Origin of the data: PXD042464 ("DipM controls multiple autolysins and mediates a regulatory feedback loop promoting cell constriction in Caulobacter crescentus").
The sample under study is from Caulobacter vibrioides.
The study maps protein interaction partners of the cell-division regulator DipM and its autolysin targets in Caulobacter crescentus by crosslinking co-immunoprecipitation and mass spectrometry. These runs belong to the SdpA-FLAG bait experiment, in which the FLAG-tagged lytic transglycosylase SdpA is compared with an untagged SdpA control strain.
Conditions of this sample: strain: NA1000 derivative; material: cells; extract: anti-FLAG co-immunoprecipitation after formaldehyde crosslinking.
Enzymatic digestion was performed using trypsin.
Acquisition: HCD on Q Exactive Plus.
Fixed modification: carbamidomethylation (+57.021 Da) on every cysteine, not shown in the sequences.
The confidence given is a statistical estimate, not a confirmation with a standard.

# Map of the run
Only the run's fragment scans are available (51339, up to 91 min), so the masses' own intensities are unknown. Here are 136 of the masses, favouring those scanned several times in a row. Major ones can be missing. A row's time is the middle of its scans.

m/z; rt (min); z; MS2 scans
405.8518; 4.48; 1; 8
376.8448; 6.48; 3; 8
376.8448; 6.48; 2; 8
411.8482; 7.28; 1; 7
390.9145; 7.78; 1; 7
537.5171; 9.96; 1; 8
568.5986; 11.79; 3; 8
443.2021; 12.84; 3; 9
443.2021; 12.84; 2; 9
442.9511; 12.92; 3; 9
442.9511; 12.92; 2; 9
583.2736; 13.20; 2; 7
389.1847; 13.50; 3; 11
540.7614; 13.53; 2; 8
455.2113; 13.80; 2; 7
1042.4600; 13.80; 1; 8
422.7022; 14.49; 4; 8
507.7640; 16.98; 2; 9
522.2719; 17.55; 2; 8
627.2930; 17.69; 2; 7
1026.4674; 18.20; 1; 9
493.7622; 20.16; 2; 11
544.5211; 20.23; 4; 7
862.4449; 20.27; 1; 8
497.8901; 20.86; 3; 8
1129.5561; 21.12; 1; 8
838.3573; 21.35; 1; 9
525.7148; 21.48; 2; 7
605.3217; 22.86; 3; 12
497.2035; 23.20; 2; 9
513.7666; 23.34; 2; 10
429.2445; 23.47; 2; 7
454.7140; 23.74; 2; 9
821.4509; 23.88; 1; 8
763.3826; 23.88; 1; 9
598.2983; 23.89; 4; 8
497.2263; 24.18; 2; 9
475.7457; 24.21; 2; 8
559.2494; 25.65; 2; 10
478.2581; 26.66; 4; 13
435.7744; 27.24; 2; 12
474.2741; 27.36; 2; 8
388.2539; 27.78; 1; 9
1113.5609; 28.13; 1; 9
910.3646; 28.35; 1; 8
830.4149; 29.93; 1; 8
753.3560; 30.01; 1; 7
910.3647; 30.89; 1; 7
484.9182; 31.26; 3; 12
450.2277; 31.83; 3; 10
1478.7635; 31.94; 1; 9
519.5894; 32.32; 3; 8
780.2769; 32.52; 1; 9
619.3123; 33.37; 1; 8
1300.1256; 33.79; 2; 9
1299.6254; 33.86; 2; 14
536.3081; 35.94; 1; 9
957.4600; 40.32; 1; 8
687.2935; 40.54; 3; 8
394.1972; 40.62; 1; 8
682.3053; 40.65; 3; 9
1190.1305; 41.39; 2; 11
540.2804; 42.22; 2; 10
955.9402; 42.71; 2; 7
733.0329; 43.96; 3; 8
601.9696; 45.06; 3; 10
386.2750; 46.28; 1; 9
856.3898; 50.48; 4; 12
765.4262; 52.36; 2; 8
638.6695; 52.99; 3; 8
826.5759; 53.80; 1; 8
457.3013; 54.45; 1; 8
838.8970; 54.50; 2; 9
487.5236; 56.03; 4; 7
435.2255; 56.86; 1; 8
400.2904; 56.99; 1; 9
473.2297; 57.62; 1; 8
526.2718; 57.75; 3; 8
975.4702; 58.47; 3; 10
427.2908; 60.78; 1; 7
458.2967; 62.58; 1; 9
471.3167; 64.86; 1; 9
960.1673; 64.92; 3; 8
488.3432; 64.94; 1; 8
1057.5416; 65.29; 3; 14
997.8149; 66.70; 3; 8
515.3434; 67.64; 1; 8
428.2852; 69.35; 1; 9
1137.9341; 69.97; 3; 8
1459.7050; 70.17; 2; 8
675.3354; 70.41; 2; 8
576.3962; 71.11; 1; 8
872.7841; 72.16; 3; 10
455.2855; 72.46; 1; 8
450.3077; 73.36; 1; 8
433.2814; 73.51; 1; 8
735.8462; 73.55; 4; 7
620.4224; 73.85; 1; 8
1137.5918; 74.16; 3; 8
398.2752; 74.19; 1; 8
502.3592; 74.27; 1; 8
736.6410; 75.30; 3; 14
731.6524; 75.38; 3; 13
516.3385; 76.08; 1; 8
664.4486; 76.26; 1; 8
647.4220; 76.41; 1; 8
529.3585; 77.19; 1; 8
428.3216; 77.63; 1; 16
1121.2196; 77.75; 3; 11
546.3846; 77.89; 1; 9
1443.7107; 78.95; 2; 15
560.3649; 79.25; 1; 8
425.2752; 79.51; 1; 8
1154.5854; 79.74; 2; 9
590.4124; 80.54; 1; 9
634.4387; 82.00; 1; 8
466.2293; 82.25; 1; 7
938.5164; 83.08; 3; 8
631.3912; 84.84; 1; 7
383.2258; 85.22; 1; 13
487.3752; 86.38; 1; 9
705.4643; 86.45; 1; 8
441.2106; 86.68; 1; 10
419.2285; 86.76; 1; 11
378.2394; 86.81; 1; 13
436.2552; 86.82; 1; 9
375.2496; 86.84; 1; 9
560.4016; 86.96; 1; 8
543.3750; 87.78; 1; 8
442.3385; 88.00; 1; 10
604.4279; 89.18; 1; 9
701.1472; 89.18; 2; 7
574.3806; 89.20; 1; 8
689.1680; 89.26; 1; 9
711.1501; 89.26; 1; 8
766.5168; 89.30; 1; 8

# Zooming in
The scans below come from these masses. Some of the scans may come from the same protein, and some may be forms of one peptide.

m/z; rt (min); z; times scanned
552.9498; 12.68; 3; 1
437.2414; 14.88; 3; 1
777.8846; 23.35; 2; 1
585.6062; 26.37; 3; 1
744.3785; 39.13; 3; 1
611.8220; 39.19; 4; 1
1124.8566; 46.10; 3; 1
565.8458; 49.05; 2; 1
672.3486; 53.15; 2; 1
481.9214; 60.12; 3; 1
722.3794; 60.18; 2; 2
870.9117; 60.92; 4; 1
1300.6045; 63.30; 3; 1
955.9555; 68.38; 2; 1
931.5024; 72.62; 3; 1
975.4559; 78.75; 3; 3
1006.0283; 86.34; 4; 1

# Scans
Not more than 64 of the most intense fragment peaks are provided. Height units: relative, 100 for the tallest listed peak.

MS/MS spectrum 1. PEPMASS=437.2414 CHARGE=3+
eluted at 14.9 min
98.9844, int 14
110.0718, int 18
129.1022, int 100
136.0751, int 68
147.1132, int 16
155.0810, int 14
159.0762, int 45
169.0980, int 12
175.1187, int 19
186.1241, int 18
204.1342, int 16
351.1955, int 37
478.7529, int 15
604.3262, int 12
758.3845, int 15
Match: GKPAPTGPEGLTGK
Posterior probability: 90%
From: Cystine-binding protein (CCNA_01508, A0A0H3C890)
Peak labels:
147.1132 y1
204.1342 y2
604.3262 y6
351.1955 y7++
478.7529 y10++
186.1241 b2
129.1022 y1-H2O
169.0980 b2-NH3

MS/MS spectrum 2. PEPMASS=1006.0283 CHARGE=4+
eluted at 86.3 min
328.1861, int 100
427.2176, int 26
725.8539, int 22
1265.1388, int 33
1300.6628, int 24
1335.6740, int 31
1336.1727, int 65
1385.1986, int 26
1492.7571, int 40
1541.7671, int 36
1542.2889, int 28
Match: LDVAPISEIVDVVAADTFTRPIYAGN(+0.98)ALETVQSSDSKK
Posterior probability: 35%
Other possibilities: LDVAPISEIVDVVAADTFTRPIYAGNALETVQ(+0.98)SSDSKK (prob. 5%)
The fragments leave the site open.
From: Electron transfer flavoprotein subunit alpha (CCNA_00763, A0A0H3C7R1), if the peptide is right
Peak labels, assuming the first:
1265.1388 y23++
1300.6628 y24++
1336.1727 y25++
1492.7571 y28++
1542.2889 y29++
328.1861 b3

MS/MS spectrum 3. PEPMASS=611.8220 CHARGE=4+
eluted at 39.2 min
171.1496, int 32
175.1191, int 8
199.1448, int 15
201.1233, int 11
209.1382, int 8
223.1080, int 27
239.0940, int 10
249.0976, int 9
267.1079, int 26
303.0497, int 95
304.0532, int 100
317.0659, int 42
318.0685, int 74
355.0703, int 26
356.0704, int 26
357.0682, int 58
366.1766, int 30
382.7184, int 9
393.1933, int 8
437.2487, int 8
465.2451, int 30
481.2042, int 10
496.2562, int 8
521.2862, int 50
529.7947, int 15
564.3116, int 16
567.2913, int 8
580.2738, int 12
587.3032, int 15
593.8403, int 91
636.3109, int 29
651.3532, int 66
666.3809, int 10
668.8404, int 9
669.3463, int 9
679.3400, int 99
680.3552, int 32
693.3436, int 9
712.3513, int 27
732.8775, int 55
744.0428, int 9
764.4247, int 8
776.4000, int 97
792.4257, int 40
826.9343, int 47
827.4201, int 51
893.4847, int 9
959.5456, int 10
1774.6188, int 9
Match: VVEHVDITSYDARPIIDSMRK
Posterior probability: 99%
From: Deoxyhypusine synthase-like protein (CC_0359, Q9AB72)
Peak labels:
521.2862 y4
636.3109 y5
959.5456 y8
593.8403 y10++
651.3532 y11++
732.8775 y12++
776.4000 y13++
826.9343 y14++
199.1448 b2
465.2451 b4
564.3116 b5
679.3400 b6
792.4257 b7
893.4847 b8
171.1496 a2
437.2487 a4
764.4247 a7
249.0976 int EH-H2O
267.1079 int EH
366.1766 int VEH
481.2042 int EHVD

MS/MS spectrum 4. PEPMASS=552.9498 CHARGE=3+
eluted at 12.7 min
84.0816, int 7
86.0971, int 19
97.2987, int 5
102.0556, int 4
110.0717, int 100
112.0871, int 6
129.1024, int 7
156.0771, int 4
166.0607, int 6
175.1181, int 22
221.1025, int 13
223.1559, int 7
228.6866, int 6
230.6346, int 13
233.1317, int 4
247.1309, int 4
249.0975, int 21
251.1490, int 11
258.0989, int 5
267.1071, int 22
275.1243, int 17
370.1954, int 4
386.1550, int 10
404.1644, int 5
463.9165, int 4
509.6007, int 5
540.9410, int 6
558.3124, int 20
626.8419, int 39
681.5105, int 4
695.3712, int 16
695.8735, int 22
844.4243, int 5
Match: no confident match

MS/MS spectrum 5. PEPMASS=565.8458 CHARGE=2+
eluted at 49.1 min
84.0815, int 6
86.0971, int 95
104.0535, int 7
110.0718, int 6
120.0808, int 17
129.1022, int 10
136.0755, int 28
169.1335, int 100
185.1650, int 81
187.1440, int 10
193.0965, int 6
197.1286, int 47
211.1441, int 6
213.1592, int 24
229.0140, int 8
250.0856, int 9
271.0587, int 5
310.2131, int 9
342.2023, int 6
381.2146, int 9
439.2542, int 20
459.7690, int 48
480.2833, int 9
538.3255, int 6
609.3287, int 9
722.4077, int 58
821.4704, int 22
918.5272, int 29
Match: VLPVIEVYAK
Posterior probability: 99%
From: 3-hydroxyisobutyrate dehydrogenase (CCNA_01645, A0A0H3C9X7)
Peak labels:
381.2146 y3
480.2833 y4
609.3287 y5
722.4077 y6
821.4704 y7
918.5272 y8
459.7690 y8++
213.1592 b2
310.2131 b3
129.1022 y1-H2O
185.1650 a2
169.1335 int PV-CO
197.1286 int PV
211.1441 int LP
342.2023 int VIE
439.2542 int PVIE
538.3255 int PVIEV
84.0815 Imm-K-NH3
86.0971 Imm-L/I
136.0755 Imm-Y

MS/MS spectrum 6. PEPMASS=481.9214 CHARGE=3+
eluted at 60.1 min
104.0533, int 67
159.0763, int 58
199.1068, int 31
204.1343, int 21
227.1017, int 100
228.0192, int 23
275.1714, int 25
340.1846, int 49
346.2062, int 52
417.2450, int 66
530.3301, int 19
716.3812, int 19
Match: SAVPELMDALAAAGK
Posterior probability: 99%
From: Electron transfer flavoprotein subunit alpha (CCNA_00763, A0A0H3C7R1)
Peak labels:
204.1343 y2
275.1714 y3
346.2062 y4
417.2450 y5
530.3301 y6
159.0763 b2
199.1068 int PE-CO
227.1017 int PE
340.1846 int PEL
104.0533 Imm-M

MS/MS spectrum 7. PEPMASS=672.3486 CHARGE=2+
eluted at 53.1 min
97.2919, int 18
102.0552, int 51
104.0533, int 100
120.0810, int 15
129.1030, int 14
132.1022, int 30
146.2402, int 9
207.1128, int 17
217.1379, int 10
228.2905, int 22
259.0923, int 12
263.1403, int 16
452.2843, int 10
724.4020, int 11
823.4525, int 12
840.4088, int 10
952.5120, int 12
Match: LPVAAQSGVEEMI
Posterior probability: 99%
From: histidine kinase (ntrY, A0A0H3C8W0)
Peak labels:
132.1022 y1
263.1403 y2
452.2843 b5
724.4020 b8
823.4525 b9
952.5120 b10
259.0923 int EE
102.0552 Imm-E
104.0533 Imm-M

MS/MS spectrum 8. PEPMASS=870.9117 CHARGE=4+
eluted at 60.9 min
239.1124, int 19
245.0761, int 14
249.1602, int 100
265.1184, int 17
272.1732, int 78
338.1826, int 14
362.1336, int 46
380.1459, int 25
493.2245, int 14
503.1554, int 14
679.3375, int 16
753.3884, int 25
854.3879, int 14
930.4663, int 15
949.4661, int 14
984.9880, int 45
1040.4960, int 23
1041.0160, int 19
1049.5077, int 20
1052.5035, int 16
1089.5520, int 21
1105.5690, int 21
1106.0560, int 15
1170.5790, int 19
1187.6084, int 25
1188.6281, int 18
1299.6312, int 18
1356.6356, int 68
Match: IYDTYIDEEELQACDHTILEICNKLEPR
Posterior probability: 60%
From: Deoxyhypusine synthase-like protein (CC_0359, Q9AB72), if the peptide is right
Peak labels:
272.1732 y2
949.4661 y15++
984.9880 y16++
1105.5690 y18++
1356.6356 y22++
493.2245 b4
1040.4960 y17-NH3++
249.1602 a2
245.0761 int DE
265.1184 int TY
362.1336 int YDT-H2O
380.1459 int YDT
Probable second peptide in the scan: THVNSLTPSDITSAVDDIVENTKR (3+, m/z 871.45): b2 239.1124, b3 338.1826, b7 753.3884, b10 1052.5035, y9 1089.5520, y10 1188.6281

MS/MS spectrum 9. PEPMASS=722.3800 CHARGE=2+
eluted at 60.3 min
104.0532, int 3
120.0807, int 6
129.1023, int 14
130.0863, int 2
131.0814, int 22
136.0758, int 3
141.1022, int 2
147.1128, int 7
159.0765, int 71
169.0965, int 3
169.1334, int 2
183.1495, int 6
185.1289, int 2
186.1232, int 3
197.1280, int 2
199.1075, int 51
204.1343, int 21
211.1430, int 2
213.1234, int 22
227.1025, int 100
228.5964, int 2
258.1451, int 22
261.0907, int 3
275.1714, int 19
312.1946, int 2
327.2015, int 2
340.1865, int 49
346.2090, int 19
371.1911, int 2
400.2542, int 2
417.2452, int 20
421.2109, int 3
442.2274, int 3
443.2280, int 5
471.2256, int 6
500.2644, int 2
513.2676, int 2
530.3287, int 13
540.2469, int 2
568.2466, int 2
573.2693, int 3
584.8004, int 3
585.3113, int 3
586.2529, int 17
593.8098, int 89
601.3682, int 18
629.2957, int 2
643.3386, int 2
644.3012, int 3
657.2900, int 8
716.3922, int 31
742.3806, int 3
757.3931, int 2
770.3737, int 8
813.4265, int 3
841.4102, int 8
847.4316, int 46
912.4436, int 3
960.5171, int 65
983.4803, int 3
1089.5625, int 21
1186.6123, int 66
Same neutral mass as scan 6, at another charge and at about the same time. The peaks in common include scan 6's b2, y2, y3, y4, y5 and y6.
Match: SAVPELMDALAAAGK
Posterior probability: 99%
From: Electron transfer flavoprotein subunit alpha (CCNA_00763, A0A0H3C7R1)
Peak labels:
147.1128 y1
204.1343 y2
275.1714 y3
346.2090 y4
417.2452 y5
530.3287 y6
601.3682 y7
716.3922 y8
847.4316 y9
960.5171 y10
1089.5625 y11
1186.6123 y12
593.8098 y12++
643.3386 y13++
159.0765 b2
258.1451 b3
129.1023 y1-H2O
130.0863 y1-NH3
186.1232 y2-H2O
584.8004 y12-H2O++
131.0814 a2
169.1334 int VP-CO
185.1289 int AL
197.1280 int VP
199.1075 int PE-CO
227.1025 int PE
327.2015 int ALAA
340.1865 int PEL
371.1911 int DALA
471.2256 int PELM
586.2529 int PELMD
657.2900 int PELMDA
104.0532 Imm-M

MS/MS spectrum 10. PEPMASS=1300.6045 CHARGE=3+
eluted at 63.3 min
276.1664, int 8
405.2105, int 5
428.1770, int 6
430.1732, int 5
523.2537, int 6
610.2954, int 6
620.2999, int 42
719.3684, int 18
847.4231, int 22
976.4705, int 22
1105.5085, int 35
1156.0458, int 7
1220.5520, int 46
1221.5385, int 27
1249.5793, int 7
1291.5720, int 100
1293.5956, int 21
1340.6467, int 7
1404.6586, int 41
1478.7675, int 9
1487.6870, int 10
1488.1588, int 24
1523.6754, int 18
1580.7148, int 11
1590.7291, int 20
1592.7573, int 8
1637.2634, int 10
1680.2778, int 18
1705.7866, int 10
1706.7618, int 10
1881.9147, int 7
Match: LSGPDASLNAPLRADGESEWQDWLADEEQVSQETR
Posterior probability: 90%
From: RNA polymerase sigma factor RpoH (rpoH, B8H3C3)
Peak labels:
276.1664 y2
405.2105 y3
620.2999 y5
719.3684 y6
847.4231 y7
976.4705 y8
1105.5085 y9
1220.5520 y10
1291.5720 y11
1404.6586 y12
1590.7291 y13
1705.7866 y14
1487.6870 y25++
1680.2778 y29++
1478.7675 b15
1340.6467 b25++
1706.7618 y30-H2O++
523.2537 b6-H2O
430.1732 int WQD

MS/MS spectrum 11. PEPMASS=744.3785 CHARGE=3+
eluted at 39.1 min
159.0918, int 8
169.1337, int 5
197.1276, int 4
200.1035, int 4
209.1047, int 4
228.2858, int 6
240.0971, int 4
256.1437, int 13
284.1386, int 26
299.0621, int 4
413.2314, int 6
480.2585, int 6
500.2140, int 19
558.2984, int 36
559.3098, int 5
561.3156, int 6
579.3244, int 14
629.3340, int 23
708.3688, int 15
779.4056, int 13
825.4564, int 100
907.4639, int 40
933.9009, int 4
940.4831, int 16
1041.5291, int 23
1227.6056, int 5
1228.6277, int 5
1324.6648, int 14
Match: AHGLTVEAQPWTDPVAPSQAR
Posterior probability: 99%
From: ATP-grasp domain protein (CCNA_03848, A0A0H3CDC5)
Peak labels:
558.2984 y5
629.3340 y6
825.4564 y8
413.2314 y8++
940.4831 y9
1041.5291 y10
1227.6056 y11
1324.6648 y12
209.1047 b2
480.2585 b5
579.3244 b6
708.3688 b7
779.4056 b8
907.4639 b9
561.3156 b6-H2O
169.1337 int PV-CO
197.1276 int PV
200.1035 int AQ
256.1437 int PW-CO
284.1386 int PW
500.2140 int PWTD
159.0918 Imm-W

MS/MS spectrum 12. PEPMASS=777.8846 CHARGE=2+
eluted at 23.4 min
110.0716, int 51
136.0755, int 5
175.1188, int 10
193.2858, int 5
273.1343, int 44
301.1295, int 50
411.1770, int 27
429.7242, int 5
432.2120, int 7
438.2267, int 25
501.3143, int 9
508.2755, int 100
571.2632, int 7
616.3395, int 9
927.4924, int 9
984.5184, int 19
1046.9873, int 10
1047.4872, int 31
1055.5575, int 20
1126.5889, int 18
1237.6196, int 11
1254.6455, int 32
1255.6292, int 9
Match: HYQAAGPVDDNVLR
Posterior probability: 99%
From: Deoxyhypusine synthase-like protein (CC_0359, Q9AB72)
Peak labels:
175.1188 y1
501.3143 y4
616.3395 y5
927.4924 y8
984.5184 y9
1055.5575 y10
1126.5889 y11
1254.6455 y12
301.1295 b2
571.2632 b5
1237.6196 y12-NH3
411.1770 b3-H2O
273.1343 a2
110.0716 Imm-H
136.0755 Imm-Y

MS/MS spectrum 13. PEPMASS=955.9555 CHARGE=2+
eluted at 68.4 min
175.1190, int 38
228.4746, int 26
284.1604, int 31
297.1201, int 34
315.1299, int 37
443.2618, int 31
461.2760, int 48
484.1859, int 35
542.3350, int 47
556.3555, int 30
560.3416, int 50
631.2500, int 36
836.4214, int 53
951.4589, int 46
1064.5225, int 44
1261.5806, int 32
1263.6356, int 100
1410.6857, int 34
Match: QADWFAQLDAFEASGVR
Posterior probability: 90%
From: ATP-grasp domain protein (CCNA_03848, A0A0H3CDC5)
Peak labels:
175.1190 y1
836.4214 y8
951.4589 y9
1064.5225 y10
1263.6356 y12
1410.6857 y13
315.1299 b3
297.1201 b3-H2O
484.1859 b4-NH3
631.2500 b5-NH3

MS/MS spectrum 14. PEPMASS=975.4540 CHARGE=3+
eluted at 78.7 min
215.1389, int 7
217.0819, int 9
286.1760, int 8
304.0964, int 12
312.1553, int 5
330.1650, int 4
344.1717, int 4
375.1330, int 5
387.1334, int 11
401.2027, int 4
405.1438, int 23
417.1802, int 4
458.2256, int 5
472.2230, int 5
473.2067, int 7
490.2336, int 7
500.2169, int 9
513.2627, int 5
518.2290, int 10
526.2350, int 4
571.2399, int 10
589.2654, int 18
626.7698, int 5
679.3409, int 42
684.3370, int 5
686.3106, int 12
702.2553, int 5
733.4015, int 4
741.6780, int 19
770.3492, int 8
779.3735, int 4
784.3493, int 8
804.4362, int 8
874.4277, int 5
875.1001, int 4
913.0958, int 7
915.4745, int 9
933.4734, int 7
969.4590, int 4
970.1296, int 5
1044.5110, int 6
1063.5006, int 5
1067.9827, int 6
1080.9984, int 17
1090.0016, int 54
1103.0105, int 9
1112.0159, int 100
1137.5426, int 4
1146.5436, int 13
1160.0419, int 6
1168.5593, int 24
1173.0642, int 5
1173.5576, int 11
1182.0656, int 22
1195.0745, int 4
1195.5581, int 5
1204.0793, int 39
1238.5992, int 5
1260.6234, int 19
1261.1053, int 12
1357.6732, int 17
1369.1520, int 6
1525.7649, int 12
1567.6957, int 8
Match: no peptide assigned

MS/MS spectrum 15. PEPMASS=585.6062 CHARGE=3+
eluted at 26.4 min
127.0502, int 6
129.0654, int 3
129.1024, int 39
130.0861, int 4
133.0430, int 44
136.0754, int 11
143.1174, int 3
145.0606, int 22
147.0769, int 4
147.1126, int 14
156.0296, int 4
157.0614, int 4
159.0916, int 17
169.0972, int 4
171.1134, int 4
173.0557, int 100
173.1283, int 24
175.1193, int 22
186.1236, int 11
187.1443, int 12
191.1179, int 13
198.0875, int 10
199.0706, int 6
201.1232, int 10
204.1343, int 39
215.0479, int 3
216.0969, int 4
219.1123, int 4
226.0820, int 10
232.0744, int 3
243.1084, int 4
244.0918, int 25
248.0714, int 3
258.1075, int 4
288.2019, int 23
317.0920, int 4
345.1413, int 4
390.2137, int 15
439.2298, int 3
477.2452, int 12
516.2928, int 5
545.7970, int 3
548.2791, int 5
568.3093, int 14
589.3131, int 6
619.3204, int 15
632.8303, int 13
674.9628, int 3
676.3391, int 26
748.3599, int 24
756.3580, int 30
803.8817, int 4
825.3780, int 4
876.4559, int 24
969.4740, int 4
Match: DGACSSSTLKEAASWGK
Posterior probability: 99%
From: Deoxyhypusine synthase-like protein (CC_0359, Q9AB72)
Peak labels:
147.1126 y1
204.1343 y2
390.2137 y3
477.2452 y4
548.2791 y5
619.3204 y6
748.3599 y7
876.4559 y8
545.7970 y10++
589.3131 y11++
632.8303 y12++
676.3391 y13++
756.3580 y14++
173.0557 b2
244.0918 b3
129.1024 y1-H2O
130.0861 y1-NH3
186.1236 y2-H2O
226.0820 b3-H2O
145.0606 a2
216.0969 a3
129.0654 int GA
232.0744 int AC
248.0714 int CS
133.0430 Imm-C(cam)
159.0916 Imm-W

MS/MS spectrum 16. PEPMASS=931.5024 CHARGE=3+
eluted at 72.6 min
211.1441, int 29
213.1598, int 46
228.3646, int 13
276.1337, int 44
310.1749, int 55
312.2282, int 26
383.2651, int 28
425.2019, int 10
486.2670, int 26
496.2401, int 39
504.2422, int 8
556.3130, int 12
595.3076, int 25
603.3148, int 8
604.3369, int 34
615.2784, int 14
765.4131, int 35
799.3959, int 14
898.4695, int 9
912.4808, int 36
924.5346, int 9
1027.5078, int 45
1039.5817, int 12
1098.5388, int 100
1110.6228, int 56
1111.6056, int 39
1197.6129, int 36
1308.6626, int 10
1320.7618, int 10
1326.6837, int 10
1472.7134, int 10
Match: VIVAINKDADAPIFQVADFGLVADYK
Posterior probability: 99%
From: Electron transfer flavoprotein subunit alpha (CCNA_00763, A0A0H3C7R1)
Peak labels:
310.1749 y2
425.2019 y3
496.2401 y4
595.3076 y5
765.4131 y7
912.4808 y8
1027.5078 y9
1098.5388 y10
1197.6129 y11
213.1598 b2
312.2282 b3
383.2651 b4
1039.5817 b10
1110.6228 b11
604.3369 b12++
1320.7618 b13
211.1441 int PI
276.1337 int FQ
486.2670 int PIFQ

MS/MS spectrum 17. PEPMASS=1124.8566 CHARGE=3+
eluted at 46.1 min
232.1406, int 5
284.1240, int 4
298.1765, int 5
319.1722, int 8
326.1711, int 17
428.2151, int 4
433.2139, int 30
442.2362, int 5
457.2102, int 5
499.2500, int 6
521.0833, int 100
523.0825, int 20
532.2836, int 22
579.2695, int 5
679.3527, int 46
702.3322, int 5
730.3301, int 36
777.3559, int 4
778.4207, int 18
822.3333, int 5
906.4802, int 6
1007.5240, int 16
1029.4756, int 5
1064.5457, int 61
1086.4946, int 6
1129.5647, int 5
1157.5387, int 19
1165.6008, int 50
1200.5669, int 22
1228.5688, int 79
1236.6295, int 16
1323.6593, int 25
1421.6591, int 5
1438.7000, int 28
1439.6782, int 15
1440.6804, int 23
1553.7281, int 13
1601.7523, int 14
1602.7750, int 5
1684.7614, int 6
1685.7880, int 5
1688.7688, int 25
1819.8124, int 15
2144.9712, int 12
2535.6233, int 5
Match: GREVCGAPTTGAAPDIMSYDSATGTQVFVNSGR
Posterior probability: 99%
From: Stalk cross-band protein StpC (stpC, A0A0H3CAU4)
Peak labels:
232.1406 y2
319.1722 y3
433.2139 y4
532.2836 y5
679.3527 y6
778.4207 y7
906.4802 y8
1007.5240 y9
1064.5457 y10
1165.6008 y11
1236.6295 y12
1323.6593 y13
1438.7000 y14
1601.7523 y15
1688.7688 y16
1819.8124 y17
2144.9712 y20
442.2362 b4
730.3301 b7
1029.4756 b10
1086.4946 b11
1157.5387 b12
579.2695 b12++
1228.5688 b13
1553.7281 b16
1684.7614 b17
1421.6591 y14-NH3
702.3322 a7
284.1240 int APD
326.1711 int PDI
428.2151 int PTTGA
457.2102 int PDIM
499.2500 int PTTGAA

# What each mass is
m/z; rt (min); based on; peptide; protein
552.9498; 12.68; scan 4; no label; -
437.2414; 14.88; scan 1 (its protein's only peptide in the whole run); GKPAPTGPEGLTGK; Cystine-binding protein (A0A0H3C890) (rests on one peptide)
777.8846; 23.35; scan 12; HYQAAGPVDDNVLR; CC_0359
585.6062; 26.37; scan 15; DGACSSSTLKEAASWGK; CC_0359
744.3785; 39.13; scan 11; AHGLTVEAQPWTDPVAPSQAR; ATP-grasp domain protein (A0A0H3CDC5)
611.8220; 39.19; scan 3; VVEHVDITSYDARPIIDSMRK; CC_0359
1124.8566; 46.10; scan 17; GREVCGAPTTGAAPDIMSYDSATGTQVFVNSGR; stpC
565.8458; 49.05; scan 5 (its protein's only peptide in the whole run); VLPVIEVYAK; 3-hydroxyisobutyrate dehydrogenase (A0A0H3C9X7) (rests on one peptide)
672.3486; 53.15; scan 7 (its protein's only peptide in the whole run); LPVAAQSGVEEMI; ntrY (rests on one peptide)
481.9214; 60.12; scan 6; SAVPELMDALAAAGK; Electron transfer flavoprotein subunit alpha (A0A0H3C7R1)
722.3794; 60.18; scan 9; SAVPELMDALAAAGK; Electron transfer flavoprotein subunit alpha (A0A0H3C7R1)
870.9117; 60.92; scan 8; IYDTYIDEEELQACDHTILEICNKLEPR (uncertain); CC_0359, if the peptide is right
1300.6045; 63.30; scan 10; LSGPDASLNAPLRADGESEWQDWLADEEQVSQETR; rpoH
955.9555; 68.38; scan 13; QADWFAQLDAFEASGVR; ATP-grasp domain protein (A0A0H3CDC5)
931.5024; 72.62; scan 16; VIVAINKDADAPIFQVADFGLVADYK; Electron transfer flavoprotein subunit alpha (A0A0H3C7R1)
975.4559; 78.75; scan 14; no label; -
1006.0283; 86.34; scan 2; LDVAPISEIVDVVAADTFTRPIYAGN(+0.98)ALETVQSSDSKK (only a guess); Electron transfer flavoprotein subunit alpha (A0A0H3C7R1), if the peptide is right

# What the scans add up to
- Scans 3, 12 and 15: 3 peptides of Deoxyhypusine synthase-like protein (CC_0359, Q9AB72). These scans cover residues 34-54, 129-142 and 307-323 of its 367 residues. Scan 8 may belong here too.
- Scans 6, 9 and 16: 2 peptides of Electron transfer flavoprotein subunit alpha (CCNA_00763, A0A0H3C7R1). These scans cover residues 273-313 of its 313 residues. Scan 2 may belong here too.
- Scans 11 and 13: 2 peptides of ATP-grasp domain protein (CCNA_03848, A0A0H3CDC5). These scans cover residues 33-53 and 67-83 of its 285 residues.